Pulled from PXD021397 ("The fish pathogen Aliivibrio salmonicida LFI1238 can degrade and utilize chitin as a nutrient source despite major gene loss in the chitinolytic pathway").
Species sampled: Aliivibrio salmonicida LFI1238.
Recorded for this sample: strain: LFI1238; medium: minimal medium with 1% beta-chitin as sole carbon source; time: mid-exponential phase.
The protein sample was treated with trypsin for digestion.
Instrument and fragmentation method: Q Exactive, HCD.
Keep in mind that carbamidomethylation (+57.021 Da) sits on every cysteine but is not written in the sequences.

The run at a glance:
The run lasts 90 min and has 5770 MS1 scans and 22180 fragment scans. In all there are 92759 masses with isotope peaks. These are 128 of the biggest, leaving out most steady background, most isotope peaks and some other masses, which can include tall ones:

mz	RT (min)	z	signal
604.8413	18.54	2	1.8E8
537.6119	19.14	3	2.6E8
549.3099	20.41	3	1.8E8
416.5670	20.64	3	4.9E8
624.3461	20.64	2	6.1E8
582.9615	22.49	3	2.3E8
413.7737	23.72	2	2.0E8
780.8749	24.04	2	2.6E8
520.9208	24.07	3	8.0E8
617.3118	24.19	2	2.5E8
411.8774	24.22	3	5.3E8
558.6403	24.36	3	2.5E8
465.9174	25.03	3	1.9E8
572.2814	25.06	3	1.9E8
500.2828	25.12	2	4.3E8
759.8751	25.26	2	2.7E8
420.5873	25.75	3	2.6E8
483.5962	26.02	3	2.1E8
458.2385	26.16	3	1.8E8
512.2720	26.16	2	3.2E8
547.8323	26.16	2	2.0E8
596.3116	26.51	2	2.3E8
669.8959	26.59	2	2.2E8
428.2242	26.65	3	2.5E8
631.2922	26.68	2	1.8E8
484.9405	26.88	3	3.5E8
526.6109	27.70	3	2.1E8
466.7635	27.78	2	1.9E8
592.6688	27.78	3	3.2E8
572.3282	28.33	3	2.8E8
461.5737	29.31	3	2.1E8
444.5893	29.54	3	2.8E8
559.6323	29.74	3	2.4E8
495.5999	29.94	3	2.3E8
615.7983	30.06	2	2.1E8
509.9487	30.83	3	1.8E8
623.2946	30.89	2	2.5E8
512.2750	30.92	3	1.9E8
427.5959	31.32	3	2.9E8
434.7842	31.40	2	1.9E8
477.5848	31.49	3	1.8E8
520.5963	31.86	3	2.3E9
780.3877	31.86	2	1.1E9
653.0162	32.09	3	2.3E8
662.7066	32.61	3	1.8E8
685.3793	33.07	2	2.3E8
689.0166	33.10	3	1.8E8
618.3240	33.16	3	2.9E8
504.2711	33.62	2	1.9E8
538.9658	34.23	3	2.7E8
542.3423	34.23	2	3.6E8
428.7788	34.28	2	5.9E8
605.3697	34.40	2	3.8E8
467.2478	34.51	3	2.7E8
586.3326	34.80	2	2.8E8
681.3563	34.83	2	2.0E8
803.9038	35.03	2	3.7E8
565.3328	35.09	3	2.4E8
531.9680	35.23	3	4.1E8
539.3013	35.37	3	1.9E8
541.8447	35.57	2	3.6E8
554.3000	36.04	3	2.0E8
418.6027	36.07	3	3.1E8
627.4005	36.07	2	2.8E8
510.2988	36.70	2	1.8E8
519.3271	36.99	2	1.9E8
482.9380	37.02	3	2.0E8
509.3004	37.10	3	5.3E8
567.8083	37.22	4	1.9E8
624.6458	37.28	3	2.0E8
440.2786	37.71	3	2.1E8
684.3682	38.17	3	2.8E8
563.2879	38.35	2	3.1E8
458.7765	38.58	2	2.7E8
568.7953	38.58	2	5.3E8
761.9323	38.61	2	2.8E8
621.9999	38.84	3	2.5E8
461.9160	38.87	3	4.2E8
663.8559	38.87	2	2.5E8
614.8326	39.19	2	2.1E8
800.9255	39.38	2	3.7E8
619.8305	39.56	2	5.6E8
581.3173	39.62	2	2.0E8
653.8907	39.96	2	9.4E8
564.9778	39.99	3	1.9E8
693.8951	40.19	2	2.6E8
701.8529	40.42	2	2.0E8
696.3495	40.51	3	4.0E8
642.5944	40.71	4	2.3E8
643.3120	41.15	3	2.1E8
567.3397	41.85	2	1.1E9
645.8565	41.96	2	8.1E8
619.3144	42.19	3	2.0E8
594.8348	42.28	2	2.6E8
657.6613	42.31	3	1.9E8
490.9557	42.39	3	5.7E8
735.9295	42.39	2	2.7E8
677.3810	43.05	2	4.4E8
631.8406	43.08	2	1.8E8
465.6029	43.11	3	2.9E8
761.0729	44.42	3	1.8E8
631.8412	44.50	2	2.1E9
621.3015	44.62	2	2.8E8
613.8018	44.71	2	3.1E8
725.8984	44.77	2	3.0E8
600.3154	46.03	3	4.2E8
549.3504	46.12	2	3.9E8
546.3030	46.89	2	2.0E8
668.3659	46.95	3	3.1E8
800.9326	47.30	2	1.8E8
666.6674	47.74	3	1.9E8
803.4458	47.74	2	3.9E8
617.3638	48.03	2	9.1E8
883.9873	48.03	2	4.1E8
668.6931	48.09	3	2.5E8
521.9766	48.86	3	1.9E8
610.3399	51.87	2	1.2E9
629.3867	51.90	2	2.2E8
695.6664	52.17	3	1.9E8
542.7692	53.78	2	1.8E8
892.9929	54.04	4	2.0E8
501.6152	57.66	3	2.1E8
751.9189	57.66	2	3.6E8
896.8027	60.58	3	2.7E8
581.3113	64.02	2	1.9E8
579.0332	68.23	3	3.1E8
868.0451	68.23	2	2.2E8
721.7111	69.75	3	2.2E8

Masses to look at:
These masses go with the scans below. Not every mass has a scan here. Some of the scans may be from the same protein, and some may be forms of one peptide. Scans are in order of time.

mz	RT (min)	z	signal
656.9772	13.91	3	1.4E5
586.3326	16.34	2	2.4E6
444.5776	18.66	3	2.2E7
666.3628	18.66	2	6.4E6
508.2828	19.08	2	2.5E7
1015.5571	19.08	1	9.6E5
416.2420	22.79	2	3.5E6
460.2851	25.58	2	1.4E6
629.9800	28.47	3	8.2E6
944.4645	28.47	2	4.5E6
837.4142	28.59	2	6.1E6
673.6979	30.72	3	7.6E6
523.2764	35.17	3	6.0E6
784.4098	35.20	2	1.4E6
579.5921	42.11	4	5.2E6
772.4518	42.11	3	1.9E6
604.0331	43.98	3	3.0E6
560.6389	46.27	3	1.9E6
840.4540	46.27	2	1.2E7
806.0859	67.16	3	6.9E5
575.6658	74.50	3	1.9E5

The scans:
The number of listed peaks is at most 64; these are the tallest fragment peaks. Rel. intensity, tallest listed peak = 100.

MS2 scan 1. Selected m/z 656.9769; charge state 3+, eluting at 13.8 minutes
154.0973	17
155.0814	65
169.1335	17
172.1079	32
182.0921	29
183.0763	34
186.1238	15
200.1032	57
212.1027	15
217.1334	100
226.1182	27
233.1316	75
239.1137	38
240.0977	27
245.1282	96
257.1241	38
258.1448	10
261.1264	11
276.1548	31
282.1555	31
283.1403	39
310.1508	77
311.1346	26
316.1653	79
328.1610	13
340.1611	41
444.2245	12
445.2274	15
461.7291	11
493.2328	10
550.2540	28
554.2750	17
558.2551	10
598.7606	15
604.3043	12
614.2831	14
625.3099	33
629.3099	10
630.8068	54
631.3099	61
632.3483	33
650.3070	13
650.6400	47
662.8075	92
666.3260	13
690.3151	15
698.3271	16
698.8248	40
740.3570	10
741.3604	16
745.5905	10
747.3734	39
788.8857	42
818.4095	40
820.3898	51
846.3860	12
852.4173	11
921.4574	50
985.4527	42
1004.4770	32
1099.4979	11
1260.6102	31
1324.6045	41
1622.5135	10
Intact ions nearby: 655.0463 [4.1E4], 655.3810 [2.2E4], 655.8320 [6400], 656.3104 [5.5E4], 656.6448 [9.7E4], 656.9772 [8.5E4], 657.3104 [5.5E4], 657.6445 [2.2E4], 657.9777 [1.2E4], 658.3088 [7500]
Candidates, best first:
1) M(ox)IQM(ox)QSTLDAADNSGARK - strong, 90%
Matched peaks: a2 (233.13) | b2 (261.13) | y9++ (445.23) | y6 (632.35) | y7 (747.37) | y8 (818.41) | y16-NH3++ (846.39) | y10 (1004.48)

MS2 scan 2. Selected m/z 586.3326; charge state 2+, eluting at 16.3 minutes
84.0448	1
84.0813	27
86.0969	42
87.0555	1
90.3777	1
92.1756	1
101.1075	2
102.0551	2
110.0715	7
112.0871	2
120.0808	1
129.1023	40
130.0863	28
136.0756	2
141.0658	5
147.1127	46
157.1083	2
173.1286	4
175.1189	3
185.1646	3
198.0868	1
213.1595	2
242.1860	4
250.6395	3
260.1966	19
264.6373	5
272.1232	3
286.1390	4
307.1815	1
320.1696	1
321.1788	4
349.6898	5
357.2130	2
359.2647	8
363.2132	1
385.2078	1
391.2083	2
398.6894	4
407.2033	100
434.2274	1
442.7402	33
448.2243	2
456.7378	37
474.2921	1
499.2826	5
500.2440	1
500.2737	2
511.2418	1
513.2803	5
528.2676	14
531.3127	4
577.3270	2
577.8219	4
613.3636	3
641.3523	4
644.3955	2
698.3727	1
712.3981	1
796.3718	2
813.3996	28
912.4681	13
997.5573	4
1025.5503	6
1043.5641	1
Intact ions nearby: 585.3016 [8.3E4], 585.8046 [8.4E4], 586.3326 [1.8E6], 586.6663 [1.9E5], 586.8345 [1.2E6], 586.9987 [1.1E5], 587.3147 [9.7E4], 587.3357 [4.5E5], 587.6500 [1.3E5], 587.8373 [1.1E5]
Candidates, best first:
1) RYAHIGDVIK - very strong, 99%
Matched peaks: imm. K-NH3 (84.08) | imm. L/I (86.10) | imm. K (101.11) | imm. H (110.07) | imm. R-NH3 (112.09) | y1-H2O (129.10) | y1-NH3 (130.09) | imm. Y (136.08) | y1 (147.11) | int VI-CO (185.16) | int VI (213.16) | y2-H2O (242.19) | y2 (260.20) | int GDV (272.12) | int IGD (286.14) | b2 (320.17) | b5++ (321.18) | b6++ (349.69) | y3 (359.26) | a3 (363.21) | int IGDV (385.21) | b3 (391.21) | b7-NH3++ (398.69) | b7++ (407.20) | b8-NH3++ (448.22) | b8++ (456.74) | y4 (474.29) | a4 (500.27) | b4-NH3 (511.24) | b9++ (513.28) | b4 (528.27) | y5 (531.31) | p-H2O++ (577.33) | p-NH3++ (577.82) | b5 (641.35) | y6 (644.40) | b6 (698.37) | b7-NH3 (796.37) | b7 (813.40) | b8 (912.47) | a9 (997.56) | b9 (1025.55)

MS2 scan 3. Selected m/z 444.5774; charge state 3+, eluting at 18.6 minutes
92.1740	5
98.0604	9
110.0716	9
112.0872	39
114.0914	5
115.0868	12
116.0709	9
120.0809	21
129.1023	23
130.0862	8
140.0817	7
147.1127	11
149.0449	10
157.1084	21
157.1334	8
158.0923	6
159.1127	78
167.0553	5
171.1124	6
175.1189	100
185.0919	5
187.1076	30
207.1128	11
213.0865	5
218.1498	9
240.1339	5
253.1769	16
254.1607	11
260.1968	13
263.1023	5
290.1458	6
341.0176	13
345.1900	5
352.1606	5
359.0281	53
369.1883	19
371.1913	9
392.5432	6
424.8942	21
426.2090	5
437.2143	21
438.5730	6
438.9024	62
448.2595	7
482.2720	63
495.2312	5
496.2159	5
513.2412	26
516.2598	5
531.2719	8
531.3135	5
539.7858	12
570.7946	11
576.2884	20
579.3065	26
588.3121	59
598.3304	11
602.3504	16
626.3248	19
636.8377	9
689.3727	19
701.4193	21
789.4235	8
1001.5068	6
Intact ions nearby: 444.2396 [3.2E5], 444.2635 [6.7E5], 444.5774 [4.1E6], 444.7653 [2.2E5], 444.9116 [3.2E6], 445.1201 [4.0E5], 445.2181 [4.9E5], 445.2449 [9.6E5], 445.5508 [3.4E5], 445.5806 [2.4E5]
Candidates, best first:
1) RPDGSIIRFDR - very strong, 99%
Matched peaks: imm. R-NH3 (112.09) | imm. F (120.08) | y1-H2O (157.11) | y1-NH3 (158.09) | y1 (175.12) | int PD-CO (185.09) | int PD (213.09) | b2 (254.16) | int FD (263.10) | y2 (290.15) | y5-NH3++ (345.19) | b3-NH3 (352.16) | b3 (369.19) | y10+++ (392.54) | b4 (426.21) | y3 (437.21) | p-H2O+++ (438.57) | p-NH3+++ (438.90) | b8++ (448.26) | y8++ (482.27) | b5-H2O (495.23) | b5-NH3 (496.22) | b5 (513.24) | y9-NH3++ (531.27) | y9++ (539.79) | b10-NH3++ (570.79) | y4-NH3 (576.29) | b10++ (579.31) | y10++ (588.31) | a6 (598.33) | b6 (626.32) | y5-NH3 (689.37)

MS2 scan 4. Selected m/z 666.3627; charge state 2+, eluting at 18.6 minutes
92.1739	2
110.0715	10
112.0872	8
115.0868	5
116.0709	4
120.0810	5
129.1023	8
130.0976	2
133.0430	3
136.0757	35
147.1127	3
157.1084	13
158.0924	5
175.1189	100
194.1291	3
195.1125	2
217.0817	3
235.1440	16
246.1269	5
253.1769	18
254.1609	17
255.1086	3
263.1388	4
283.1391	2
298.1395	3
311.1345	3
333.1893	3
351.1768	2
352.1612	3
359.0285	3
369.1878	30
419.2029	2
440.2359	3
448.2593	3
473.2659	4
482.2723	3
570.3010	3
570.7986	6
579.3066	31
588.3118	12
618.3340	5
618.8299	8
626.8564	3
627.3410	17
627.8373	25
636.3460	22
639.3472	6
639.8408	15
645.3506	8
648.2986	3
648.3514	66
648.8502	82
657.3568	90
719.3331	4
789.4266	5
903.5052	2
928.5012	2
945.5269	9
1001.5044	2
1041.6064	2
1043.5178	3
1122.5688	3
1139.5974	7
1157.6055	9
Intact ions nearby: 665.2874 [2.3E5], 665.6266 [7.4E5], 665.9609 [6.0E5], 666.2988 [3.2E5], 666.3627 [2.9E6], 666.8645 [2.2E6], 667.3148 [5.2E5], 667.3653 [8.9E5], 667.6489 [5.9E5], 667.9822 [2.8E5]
Same neutral mass as scan 3, in a different charge state and at about the same time. The peaks in common include that scan's b2, b3, b8++, b10++, y1, y8++ and y10++.
Candidates, best first:
1) RPDGSIIRFDR - very strong, 99%
Matched peaks: imm. R-NH3 (112.09) | imm. F (120.08) | y1-H2O (157.11) | y1-NH3 (158.09) | y1 (175.12) | b2 (254.16) | b3-H2O (351.18) | b3-NH3 (352.16) | b3 (369.19) | y3-H2O (419.20) | b8++ (448.26) | y8-H2O++ (473.27) | y8++ (482.27) | b10-H2O++ (570.30) | b10-NH3++ (570.80) | b10++ (579.31) | y10++ (588.31) | p-H2O++ (657.36) | y8-H2O (945.53) | b10-H2O (1139.60) | b10 (1157.61)

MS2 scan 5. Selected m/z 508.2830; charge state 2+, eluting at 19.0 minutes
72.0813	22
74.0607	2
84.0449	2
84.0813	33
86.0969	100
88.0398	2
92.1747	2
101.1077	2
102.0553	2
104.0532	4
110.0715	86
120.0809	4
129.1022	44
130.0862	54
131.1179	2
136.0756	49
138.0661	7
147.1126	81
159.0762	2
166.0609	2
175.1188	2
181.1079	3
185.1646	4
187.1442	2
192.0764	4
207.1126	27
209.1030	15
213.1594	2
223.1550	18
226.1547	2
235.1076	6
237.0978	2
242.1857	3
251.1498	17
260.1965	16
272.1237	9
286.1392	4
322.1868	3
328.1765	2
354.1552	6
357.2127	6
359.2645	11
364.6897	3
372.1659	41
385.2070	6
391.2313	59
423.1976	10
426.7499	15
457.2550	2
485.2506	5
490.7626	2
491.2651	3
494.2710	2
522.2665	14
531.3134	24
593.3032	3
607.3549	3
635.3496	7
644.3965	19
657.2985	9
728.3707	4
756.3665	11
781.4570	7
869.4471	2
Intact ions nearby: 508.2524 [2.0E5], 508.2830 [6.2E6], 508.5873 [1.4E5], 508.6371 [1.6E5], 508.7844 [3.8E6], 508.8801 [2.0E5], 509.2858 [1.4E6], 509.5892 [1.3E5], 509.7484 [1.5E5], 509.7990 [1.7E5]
Compared with scan 2, this peptide measures about 156.10 Da lighter. The peaks in common include that scan's y1, y2, y3, y5 and y6. Moved by the same mass: that scan's b3 to 235.11 (b2 here), b4 to 372.17 (b3 here), b5 to 485.25 (b4 here), b7 to 657.30 (b6 here), b8 to 756.37 (b7 here).
Candidates, best first:
1) YAHIGDVIK - very strong, 99%
Matched peaks: imm. V (72.08) | imm. K-NH3 (84.08) | imm. L/I (86.10) | imm. D (88.04) | imm. K (101.11) | imm. H (110.07) | y1-H2O (129.10) | y1-NH3 (130.09) | imm. Y (136.08) | y1 (147.11) | int AH-CO (181.11) | int VI-CO (185.16) | a2 (207.11) | int AH (209.10) | int VI (213.16) | int HI-CO (223.16) | b2 (235.11) | y2-H2O (242.19) | int HI (251.15) | y2 (260.20) | int GDV (272.12) | int IGD (286.14) | int AHI (322.19) | b3-H2O (354.16) | y3 (359.26) | b3 (372.17) | int IGDV (385.21) | y7++ (391.23) | int HIGD (423.20) | y8++ (426.75) | a4 (457.26) | b4 (485.25) | y5 (531.31) | y6 (644.40) | b6 (657.30) | a7 (728.37) | b7 (756.37) | y7 (781.46) | b8 (869.45)

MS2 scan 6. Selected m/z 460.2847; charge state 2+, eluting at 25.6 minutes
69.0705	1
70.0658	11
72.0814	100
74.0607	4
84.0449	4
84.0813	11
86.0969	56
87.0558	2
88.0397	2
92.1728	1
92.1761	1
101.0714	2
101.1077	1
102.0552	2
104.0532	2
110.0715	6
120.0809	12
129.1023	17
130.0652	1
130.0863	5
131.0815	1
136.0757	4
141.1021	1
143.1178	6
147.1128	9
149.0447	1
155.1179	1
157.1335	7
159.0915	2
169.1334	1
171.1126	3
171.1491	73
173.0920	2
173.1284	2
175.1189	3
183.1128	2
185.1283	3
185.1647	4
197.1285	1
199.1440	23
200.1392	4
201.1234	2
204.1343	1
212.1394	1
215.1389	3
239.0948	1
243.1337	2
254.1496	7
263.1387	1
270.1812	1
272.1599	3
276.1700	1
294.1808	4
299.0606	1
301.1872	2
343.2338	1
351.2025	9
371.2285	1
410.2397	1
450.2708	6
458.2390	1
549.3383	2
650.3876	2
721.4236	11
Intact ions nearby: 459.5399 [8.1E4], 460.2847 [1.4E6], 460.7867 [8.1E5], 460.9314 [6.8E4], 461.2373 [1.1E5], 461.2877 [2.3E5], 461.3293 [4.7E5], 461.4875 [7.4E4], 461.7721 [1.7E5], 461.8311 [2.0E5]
Candidates, best first:
1) VVATVVGFK - very strong, 99%
Matched peaks: imm. V (72.08) | imm. T (74.06) | imm. K-NH3 (84.08) | imm. K (101.11) | imm. F (120.08) | y1-H2O (129.10) | y1-NH3 (130.09) | int VA-CO (143.12) | y1 (147.11) | int VA (171.11) | a2 (171.15) | int AT (173.09) | int TV-CO (173.13) | int TV-H2O (183.11) | b2 (199.14) | int TV (201.12) | int VAT-H2O (254.15) | b3 (270.18) | int VAT (272.16) | y2-H2O (276.17) | y2 (294.18) | a4 (343.23) | y3 (351.20) | b4 (371.23) | y4 (450.27) | y5 (549.34) | y6 (650.39) | y7 (721.42)

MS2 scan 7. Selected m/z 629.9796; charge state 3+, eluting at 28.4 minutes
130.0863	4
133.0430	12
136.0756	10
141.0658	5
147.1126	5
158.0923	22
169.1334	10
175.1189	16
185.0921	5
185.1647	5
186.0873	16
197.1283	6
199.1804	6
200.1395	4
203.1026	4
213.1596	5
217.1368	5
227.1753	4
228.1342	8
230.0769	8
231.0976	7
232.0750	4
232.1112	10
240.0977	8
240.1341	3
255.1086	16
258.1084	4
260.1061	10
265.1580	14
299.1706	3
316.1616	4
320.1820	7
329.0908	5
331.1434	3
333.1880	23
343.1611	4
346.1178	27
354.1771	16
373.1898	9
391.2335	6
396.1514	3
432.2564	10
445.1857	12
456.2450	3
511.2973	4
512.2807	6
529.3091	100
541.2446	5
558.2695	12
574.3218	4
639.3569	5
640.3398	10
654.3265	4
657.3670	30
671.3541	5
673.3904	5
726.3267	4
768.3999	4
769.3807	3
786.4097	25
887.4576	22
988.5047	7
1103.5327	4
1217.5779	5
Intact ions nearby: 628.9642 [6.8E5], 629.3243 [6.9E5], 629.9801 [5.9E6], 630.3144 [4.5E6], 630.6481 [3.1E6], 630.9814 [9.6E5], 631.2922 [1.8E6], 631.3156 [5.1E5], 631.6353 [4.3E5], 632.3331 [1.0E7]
Candidates, best first:
1) NACVLLNDTTEQPVGTR - very strong, 99%
Matched peaks: imm. C(cam) (133.04) | a2 (158.09) | int PV-CO (169.13) | y1 (175.12) | int TT-H2O (185.09) | int VL-CO (185.16) | b2 (186.09) | int PV (197.13) | int LL-CO (199.18) | int LN-CO (200.14) | int TT (203.10) | int VL (213.16) | int LL (227.18) | int LN (228.13) | int ND (230.08) | int TE (231.10) | int AC (232.08) | int CV-CO (232.11) | int EQ-H2O (240.10) | int EQ (258.11) | int CV (260.11) | y5++ (265.16) | y3-NH3 (316.16) | y6-H2O++ (320.18) | b3-NH3 (329.09) | int ACV (331.14) | y3 (333.19) | int LND (343.16) | b3 (346.12) | int CVL (373.19) | y4 (432.26) | b4 (445.19) | int LLND (456.25) | y5-H2O (511.30) | y5-NH3 (512.28) | y5 (529.31) | b5-NH3 (541.24) | b5 (558.27) | y6-H2O (639.36) | y6-NH3 (640.34) | b6-NH3 (654.33) | y6 (657.37) | b6 (671.35) | y7-H2O (768.40) | y7-NH3 (769.38) | y7 (786.41) | y8 (887.46) | y9 (988.50) | y10 (1103.53) | y11 (1217.58)

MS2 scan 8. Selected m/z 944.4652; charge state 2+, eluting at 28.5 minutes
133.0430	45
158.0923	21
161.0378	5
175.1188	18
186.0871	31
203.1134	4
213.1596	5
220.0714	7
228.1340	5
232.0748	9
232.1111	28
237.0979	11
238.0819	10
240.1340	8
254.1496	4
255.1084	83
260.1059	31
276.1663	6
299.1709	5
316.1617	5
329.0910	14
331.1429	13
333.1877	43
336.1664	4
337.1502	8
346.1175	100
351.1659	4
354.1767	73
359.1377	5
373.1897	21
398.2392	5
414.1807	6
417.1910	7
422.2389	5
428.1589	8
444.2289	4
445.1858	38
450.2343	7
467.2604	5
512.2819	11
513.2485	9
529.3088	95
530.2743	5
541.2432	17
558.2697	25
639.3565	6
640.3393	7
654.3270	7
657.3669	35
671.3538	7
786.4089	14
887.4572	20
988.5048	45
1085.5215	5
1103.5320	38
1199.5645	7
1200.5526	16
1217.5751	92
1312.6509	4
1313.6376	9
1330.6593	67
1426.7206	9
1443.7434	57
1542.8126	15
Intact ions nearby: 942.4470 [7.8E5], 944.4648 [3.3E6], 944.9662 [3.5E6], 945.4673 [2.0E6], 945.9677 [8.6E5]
The same neutral mass as scan 7, at another charge and at about the same time. Shared peaks include scan 7's y3, y5, y6, y7, y8, y9, y10 and y11.
Candidates, best first:
1) NACVLLNDTTEQPVGTR - very strong, 99%
Matched peaks: imm. C(cam) (133.04) | a2 (158.09) | y1 (175.12) | b2 (186.09) | int VL (213.16) | int LN (228.13) | int AC (232.07) | int CV-CO (232.11) | int PVG (254.15) | int CV (260.11) | y2 (276.17) | y3-NH3 (316.16) | b3-NH3 (329.09) | int ACV (331.14) | y3 (333.19) | b3 (346.12) | int CVL (373.19) | a4 (417.19) | b4-NH3 (428.16) | y8++ (444.23) | b4 (445.19) | y5-NH3 (512.28) | y5 (529.31) | a5 (530.27) | b5-NH3 (541.24) | b5 (558.27) | y6-H2O (639.36) | y6-NH3 (640.34) | b6-NH3 (654.33) | y6 (657.37) | b6 (671.35) | y7 (786.41) | y8 (887.46) | y9 (988.50) | y10-H2O (1085.52) | y10 (1103.53) | y11-H2O (1199.56) | y11-NH3 (1200.55) | y11 (1217.58) | y12-H2O (1312.65) | y12-NH3 (1313.64) | y12 (1330.66) | y13-NH3 (1426.72) | y13 (1443.74) | y14 (1542.81)

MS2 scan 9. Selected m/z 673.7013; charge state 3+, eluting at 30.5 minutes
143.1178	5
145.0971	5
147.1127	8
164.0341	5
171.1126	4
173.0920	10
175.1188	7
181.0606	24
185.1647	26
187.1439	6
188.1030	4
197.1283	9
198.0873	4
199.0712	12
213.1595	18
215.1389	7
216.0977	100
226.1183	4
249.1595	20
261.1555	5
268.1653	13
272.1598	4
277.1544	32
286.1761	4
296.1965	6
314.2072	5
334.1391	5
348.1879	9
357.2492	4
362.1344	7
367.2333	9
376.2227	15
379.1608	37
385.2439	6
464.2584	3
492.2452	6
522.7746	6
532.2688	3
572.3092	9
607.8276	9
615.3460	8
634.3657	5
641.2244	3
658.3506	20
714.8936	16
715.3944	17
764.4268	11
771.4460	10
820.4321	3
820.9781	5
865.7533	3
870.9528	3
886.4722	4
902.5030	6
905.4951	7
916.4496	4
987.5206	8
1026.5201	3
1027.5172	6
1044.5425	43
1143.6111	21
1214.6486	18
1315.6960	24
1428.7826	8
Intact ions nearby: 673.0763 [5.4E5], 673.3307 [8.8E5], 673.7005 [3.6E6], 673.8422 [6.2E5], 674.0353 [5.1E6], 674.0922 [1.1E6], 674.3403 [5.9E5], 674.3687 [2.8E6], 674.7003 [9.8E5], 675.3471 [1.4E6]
Candidates, best first:
1) SQYLVITAVGTDRPGISNK - very strong, 99%
Matched peaks: int AV-CO (143.12) | int TA-CO (145.10) | y1 (147.11) | int AV (171.11) | int TA (173.09) | int LV-CO (185.16) | int IT-CO (187.14) | a2 (188.10) | int IT-H2O (197.13) | b2-H2O (198.09) | b2-NH3 (199.07) | int LV (213.16) | int IT (215.14) | b2 (216.10) | int YL-CO (249.16) | y2 (261.16) | int PGI (268.17) | int TAV (272.16) | int YL (277.15) | int ITA (286.18) | int VIT-H2O (296.20) | int VIT (314.21) | y3 (348.19) | b3-NH3 (362.13) | int YLV (376.22) | b3 (379.16) | int VITA (385.24) | b4 (492.25) | y10++ (522.77) | y11++ (572.31) | y12++ (607.83) | y6 (615.35) | y13++ (658.35) | y14++ (714.89) | y14++ isotope (715.39) | y15++ (764.43) | y7 (771.45) | y8 (886.47) | y17++ (902.50) | y9 (987.52) | y10-NH3 (1027.52) | y10 (1044.54) | y11 (1143.61) | y12 (1214.65) | y13 (1315.70) | y14 (1428.78)

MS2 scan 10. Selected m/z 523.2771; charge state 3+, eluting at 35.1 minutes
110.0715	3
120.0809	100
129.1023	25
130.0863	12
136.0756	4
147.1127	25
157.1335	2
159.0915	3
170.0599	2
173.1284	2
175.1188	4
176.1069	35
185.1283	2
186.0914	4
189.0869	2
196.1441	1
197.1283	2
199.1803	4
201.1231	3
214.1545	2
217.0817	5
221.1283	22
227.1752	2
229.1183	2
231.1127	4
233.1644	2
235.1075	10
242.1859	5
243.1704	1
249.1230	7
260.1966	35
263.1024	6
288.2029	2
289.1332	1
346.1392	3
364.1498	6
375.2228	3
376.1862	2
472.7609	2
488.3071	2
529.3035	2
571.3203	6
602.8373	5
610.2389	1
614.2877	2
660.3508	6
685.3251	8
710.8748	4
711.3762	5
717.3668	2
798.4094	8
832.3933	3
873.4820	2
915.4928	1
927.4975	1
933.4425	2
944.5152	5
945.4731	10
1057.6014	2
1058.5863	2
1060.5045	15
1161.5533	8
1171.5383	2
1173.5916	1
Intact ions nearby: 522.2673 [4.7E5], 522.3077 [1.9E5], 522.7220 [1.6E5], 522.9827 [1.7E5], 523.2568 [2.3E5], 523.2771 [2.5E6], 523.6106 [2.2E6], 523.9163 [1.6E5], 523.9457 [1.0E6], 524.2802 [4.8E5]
Candidates, best first:
1) FTDFLANRDIDLK - very strong, 99%
Matched peaks: imm. F (120.08) | y1-H2O (129.10) | y1-NH3 (130.09) | y1 (147.11) | int LA-CO (157.13) | int LA (185.13) | int TD-CO (189.09) | int DI-CO (201.12) | int TD (217.08) | a2 (221.13) | int DI (229.12) | b2-H2O (231.11) | int DF-CO (235.11) | y2-H2O (242.19) | y2-NH3 (243.17) | b2 (249.12) | y2 (260.20) | int DF (263.10) | b3-H2O (346.14) | b3 (364.15) | y3 (375.22) | int DFL (376.19) | y8++ (472.76) | y4 (488.31) | y9++ (529.30) | y10++ (602.84) | y11++ (660.35) | y12++ (710.87) | y12++ isotope (711.38) | y7 (873.48) | y8-NH3 (927.50) | y8 (944.52) | y9 (1057.60)

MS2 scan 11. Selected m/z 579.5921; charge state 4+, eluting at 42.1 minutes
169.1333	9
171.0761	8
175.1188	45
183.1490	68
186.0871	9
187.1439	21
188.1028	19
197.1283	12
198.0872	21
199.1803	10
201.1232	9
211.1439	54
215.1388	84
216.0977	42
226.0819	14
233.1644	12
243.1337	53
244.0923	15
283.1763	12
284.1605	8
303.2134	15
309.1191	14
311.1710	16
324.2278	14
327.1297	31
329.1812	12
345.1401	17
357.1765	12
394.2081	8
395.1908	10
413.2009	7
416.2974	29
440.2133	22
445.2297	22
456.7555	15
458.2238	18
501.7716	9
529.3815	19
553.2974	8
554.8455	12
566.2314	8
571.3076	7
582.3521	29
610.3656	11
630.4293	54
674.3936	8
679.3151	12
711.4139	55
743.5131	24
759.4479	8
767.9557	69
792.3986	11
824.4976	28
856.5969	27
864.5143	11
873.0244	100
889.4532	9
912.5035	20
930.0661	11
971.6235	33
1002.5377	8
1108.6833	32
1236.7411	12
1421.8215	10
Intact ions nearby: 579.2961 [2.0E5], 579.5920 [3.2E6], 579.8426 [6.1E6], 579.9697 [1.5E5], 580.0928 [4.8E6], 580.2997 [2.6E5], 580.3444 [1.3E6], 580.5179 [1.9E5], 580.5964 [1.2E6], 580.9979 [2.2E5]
Candidates, best first:
1) IENTLPLLGQQHDLITIIKR - very strong, 99%
Matched peaks: y1 (175.12) | int LP-CO (183.15) | int GQ (186.09) | int NT-CO (188.10) | int NT-H2O (198.09) | int LP (211.14) | a2 (215.14) | int NT (216.10) | int EN-H2O (226.08) | b2 (243.13) | int EN (244.09) | y2 (303.21) | int LPL (324.23) | int ENT-H2O (327.13) | a3 (329.18) | int ENT (345.14) | b3 (357.18) | y3 (416.30) | b4-H2O (440.21) | b4 (458.22) | y4 (529.38) | b5-H2O (553.30) | y9++ (554.85) | b5 (571.31) | y15+++ (582.35) | y10-NH3++ (610.37) | y5 (630.43) | y11-NH3++ (674.39) | y12++ (711.41) | y6 (743.51) | y13-NH3++ (759.45) | y13++ (767.96) | y14++ (824.50) | y7 (856.60) | y15-NH3++ (864.51) | y15++ (873.02) | y8 (971.62) | y9 (1108.68) | y10 (1236.74) | y12 (1421.82)

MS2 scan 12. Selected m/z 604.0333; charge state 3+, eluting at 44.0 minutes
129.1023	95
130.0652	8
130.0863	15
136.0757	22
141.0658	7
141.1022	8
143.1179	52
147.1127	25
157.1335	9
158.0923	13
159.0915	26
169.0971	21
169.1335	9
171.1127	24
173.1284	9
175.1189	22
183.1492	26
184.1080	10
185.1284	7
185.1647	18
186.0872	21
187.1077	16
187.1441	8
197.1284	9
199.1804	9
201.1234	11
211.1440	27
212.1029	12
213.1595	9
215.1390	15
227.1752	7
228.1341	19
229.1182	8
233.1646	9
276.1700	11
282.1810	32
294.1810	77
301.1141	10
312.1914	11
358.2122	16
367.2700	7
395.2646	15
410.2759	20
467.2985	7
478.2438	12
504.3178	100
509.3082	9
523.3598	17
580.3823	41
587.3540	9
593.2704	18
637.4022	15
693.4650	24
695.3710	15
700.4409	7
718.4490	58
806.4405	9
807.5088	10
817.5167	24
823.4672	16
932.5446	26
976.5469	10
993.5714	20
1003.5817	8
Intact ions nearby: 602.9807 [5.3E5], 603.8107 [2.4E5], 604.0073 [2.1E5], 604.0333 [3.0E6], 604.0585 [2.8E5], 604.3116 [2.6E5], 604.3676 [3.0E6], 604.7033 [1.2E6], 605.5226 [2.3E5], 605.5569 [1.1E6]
Candidates, best first:
1) AVKPALLNADVITPIFK - very strong, 99%
Matched peaks: y1-H2O (129.10) | y1-NH3 (130.09) | b3-H2O++ (141.10) | a2 (143.12) | y1 (147.11) | int AL-CO (157.13) | int NA-CO (158.09) | int PA (169.10) | b2 (171.11) | int PI-CO (183.15) | int AL (185.13) | int VI-CO (185.16) | int NA (186.09) | int IT-CO (187.14) | int IT-H2O (197.13) | int LL-CO (199.18) | int PI (211.14) | int VI (213.16) | int IT (215.14) | int LL (227.18) | int LN (228.13) | y2-H2O (276.17) | b3-NH3 (282.18) | y2 (294.18) | int NAD (301.11) | int ITP (312.19) | int PIF (358.21) | int PALL (395.26) | int KPAL (410.28) | b5 (467.30) | y4 (504.32) | int PALLN (509.31) | b6 (580.38) | y5-H2O (587.35) | b7 (693.47) | y6-H2O (700.44) | y6 (718.45) | b8 (807.51) | y7 (817.52) | y8 (932.54) | b10-NH3 (976.55) | b10 (993.57) | y9 (1003.58)

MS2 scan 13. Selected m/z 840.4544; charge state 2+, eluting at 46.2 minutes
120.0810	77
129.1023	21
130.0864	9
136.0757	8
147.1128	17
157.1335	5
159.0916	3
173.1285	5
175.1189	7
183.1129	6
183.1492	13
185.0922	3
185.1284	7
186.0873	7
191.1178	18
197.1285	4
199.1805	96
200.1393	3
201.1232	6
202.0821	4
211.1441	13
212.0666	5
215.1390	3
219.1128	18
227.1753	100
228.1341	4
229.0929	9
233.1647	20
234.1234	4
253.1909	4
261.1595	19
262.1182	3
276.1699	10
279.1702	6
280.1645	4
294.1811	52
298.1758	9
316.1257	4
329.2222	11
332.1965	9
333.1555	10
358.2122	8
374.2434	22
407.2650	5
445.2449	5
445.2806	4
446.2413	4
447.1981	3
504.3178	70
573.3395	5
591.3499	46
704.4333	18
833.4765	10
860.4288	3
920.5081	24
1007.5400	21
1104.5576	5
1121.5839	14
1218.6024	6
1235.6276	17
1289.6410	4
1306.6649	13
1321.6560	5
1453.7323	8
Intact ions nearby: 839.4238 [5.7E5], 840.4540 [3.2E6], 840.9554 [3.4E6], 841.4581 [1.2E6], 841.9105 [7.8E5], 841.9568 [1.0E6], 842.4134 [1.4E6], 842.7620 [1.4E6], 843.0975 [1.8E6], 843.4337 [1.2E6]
Candidates, best first:
1) ILFANNSSEISPIFK - very strong, 99%
Matched peaks: imm. F (120.08) | y1-H2O (129.10) | y1-NH3 (130.09) | y1 (147.11) | int IS-CO (173.13) | int IS-H2O (183.11) | int PI-CO (183.15) | int SP (185.09) | int AN (186.09) | int FA-CO (191.12) | a2 (199.18) | int IS (201.12) | int NS (202.08) | int PI (211.14) | int FA (219.11) | b2 (227.18) | int NN (229.09) | int LF-CO (233.16) | int LF (261.16) | y2-H2O (276.17) | int ISP-H2O (280.16) | y2 (294.18) | int ISP (298.18) | int NNS (316.13) | int LFA (332.20) | int FAN (333.16) | int PIF (358.21) | b3 (374.24) | y3 (407.27) | int SPIF (445.24) | b4 (445.28) | int LFAN (446.24) | int FANN (447.20) | y4 (504.32) | y5-H2O (573.34) | y5 (591.35) | y6 (704.43) | y7 (833.48) | y8 (920.51) | y9 (1007.54) | y10-NH3 (1104.56) | y10 (1121.58) | y11-NH3 (1218.60) | y11 (1235.63) | y12-NH3 (1289.64) | y12 (1306.66) | y13 (1453.73)

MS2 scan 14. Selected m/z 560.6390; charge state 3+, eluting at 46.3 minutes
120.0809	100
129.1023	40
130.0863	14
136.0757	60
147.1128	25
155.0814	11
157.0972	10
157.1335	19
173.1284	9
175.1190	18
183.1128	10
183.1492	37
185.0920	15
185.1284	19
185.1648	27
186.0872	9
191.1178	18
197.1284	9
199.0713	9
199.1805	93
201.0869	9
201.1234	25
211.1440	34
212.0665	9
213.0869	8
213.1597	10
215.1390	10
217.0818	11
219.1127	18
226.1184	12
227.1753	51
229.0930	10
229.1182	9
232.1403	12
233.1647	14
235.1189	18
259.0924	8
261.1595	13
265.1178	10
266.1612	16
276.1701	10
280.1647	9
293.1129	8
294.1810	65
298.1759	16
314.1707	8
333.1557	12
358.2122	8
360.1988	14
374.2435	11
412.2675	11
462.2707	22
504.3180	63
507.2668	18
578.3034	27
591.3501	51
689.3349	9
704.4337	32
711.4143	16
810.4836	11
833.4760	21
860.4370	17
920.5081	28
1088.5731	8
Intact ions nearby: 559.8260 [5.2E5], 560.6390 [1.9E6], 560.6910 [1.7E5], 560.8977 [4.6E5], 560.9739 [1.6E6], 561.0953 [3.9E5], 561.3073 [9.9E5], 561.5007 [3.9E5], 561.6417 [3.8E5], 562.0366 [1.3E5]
The same neutral mass as scan 13, at another charge and at about the same time. The peaks in common include scan 13's b3, y1, y2, y4, y5, y6, y7 and y8.
Candidates, best first:
1) ILFANNSSEISPIFK - very strong, 99%
Matched peaks: imm. F (120.08) | y1-H2O (129.10) | y1-NH3 (130.09) | y1 (147.11) | int SP-CO (157.10) | int IS-CO (173.13) | int IS-H2O (183.11) | int PI-CO (183.15) | int SP (185.09) | int AN (186.09) | int FA-CO (191.12) | int SE-H2O (199.07) | a2 (199.18) | int IS (201.12) | int PI (211.14) | int SE (217.08) | int FA (219.11) | b2 (227.18) | int NN (229.09) | int LF-CO (233.16) | int LF (261.16) | y2-H2O (276.17) | int ISP-H2O (280.16) | y2 (294.18) | int ISP (298.18) | int FAN (333.16) | int PIF (358.21) | b3 (374.24) | y4 (504.32) | y5 (591.35) | y6 (704.43) | y7 (833.48) | y8 (920.51)

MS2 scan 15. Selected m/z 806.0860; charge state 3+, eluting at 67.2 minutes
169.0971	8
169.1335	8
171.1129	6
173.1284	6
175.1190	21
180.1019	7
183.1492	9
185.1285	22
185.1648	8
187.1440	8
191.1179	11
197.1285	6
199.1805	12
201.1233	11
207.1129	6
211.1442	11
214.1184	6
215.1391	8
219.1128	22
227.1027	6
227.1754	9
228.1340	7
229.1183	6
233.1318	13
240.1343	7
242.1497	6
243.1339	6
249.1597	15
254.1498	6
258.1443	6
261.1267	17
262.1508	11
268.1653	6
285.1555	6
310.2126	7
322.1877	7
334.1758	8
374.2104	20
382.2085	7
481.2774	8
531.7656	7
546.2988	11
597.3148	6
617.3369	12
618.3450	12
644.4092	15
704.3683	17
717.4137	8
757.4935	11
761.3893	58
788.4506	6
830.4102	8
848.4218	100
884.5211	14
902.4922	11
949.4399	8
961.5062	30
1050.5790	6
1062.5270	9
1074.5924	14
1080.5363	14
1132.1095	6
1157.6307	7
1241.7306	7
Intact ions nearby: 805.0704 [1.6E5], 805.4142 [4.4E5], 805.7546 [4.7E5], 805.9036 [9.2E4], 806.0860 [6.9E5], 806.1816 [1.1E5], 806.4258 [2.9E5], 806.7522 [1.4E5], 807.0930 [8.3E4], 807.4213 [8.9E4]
Candidates, best first:
1) IASFGNEFTLIM(ox)LLSGSANAVSR with an M+2 precursor - very strong, 99%
Matched peaks: int AV (171.11) | int LS-CO (173.13) | y1 (175.12) | b2 (185.13) | int TL-CO (187.14) | int TL-H2O (197.13) | int LI-CO (199.18) | int LS (201.12) | int TL (215.14) | int LI (227.18) | int IM(ox)-CO (233.13) | int LSG-H2O (240.13) | b3-H2O (254.15) | int LSG (258.14) | int IM(ox) (261.13) | y2 (262.15) | int NAV (285.16) | int LIM(ox) (374.21) | y5 (546.30) | y6 (617.34) | y6 isotope (618.35) | y7 (704.37) | y8 (761.39) | y9-H2O (830.41) | y9 (848.42) | b9-H2O (949.44) | y10 (961.51) | b10-H2O (1062.53) | y11 (1074.59) | b10 (1080.54) | y12-CH4SO (1157.63)

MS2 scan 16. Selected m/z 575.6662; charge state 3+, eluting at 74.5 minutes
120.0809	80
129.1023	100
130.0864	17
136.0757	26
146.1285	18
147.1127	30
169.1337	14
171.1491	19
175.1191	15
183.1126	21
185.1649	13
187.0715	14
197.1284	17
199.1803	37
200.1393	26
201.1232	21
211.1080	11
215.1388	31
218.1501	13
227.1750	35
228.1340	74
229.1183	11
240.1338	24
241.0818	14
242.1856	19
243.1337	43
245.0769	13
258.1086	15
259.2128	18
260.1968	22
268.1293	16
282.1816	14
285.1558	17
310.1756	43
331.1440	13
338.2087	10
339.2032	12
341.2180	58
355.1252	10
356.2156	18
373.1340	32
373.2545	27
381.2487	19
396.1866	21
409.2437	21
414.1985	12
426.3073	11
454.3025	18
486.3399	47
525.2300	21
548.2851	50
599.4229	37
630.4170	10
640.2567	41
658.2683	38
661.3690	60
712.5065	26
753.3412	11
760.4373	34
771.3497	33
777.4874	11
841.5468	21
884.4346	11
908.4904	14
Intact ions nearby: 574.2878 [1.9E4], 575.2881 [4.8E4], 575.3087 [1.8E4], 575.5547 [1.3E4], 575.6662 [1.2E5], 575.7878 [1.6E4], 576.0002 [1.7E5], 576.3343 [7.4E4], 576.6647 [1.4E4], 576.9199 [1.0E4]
Candidates, best first: none found

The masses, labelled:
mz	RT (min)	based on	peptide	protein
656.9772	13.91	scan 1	M(ox)IQM(ox)QSTLDAADNSGARK	rplN
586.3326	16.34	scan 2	RYAHIGDVIK	rplN
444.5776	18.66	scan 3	RPDGSIIRFDR	rplN
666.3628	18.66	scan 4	RPDGSIIRFDR	rplN
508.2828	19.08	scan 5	YAHIGDVIK	rplN
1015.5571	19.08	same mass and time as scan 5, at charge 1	YAHIGDVIK	rplN
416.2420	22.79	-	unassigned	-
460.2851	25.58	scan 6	VVATVVGFK	Outer membrane protein OmpA family (B6EQ10)
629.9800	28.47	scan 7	NACVLLNDTTEQPVGTR	rplN
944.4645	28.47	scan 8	NACVLLNDTTEQPVGTR	rplN
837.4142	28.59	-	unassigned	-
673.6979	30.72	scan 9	SQYLVITAVGTDRPGISNK	gcvR
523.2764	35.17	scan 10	FTDFLANRDIDLK	gcvR
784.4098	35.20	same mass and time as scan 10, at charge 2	FTDFLANRDIDLK	gcvR
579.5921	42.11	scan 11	IENTLPLLGQQHDLITIIKR	gcvR
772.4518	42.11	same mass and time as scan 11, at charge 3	IENTLPLLGQQHDLITIIKR	gcvR
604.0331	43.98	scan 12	AVKPALLNADVITPIFK	VSAL_I2547
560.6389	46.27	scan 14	ILFANNSSEISPIFK	Outer membrane protein OmpA family (B6EQ10)
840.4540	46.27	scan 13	ILFANNSSEISPIFK	Outer membrane protein OmpA family (B6EQ10)
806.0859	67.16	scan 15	IASFGNEFTLIM(ox)LLSGSANAVSR with an M+2 precursor	gcvR
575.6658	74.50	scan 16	unassigned	-

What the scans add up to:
- Scans 1, 2, 3, 4, 5, 7 and 8: 5 peptides of Large ribosomal subunit protein uL14 (rplN, B6EPT5). These scans cover residues 1-18, 31-40 and 71-98 of its 123 residues.
- Scans 6, 13 and 14: 2 peptides of Outer membrane protein OmpA family (VSAL_II0018, B6EQ10). These scans cover residues 80-94 and 178-186 of its 201 residues.
- Scans 9, 10, 11 and 15: 4 peptides of Glycine cleavage system transcriptional repressor (gcvR, B6EJT3). These scans cover residues 2-20, 37-79 and 108-120 of its 175 residues.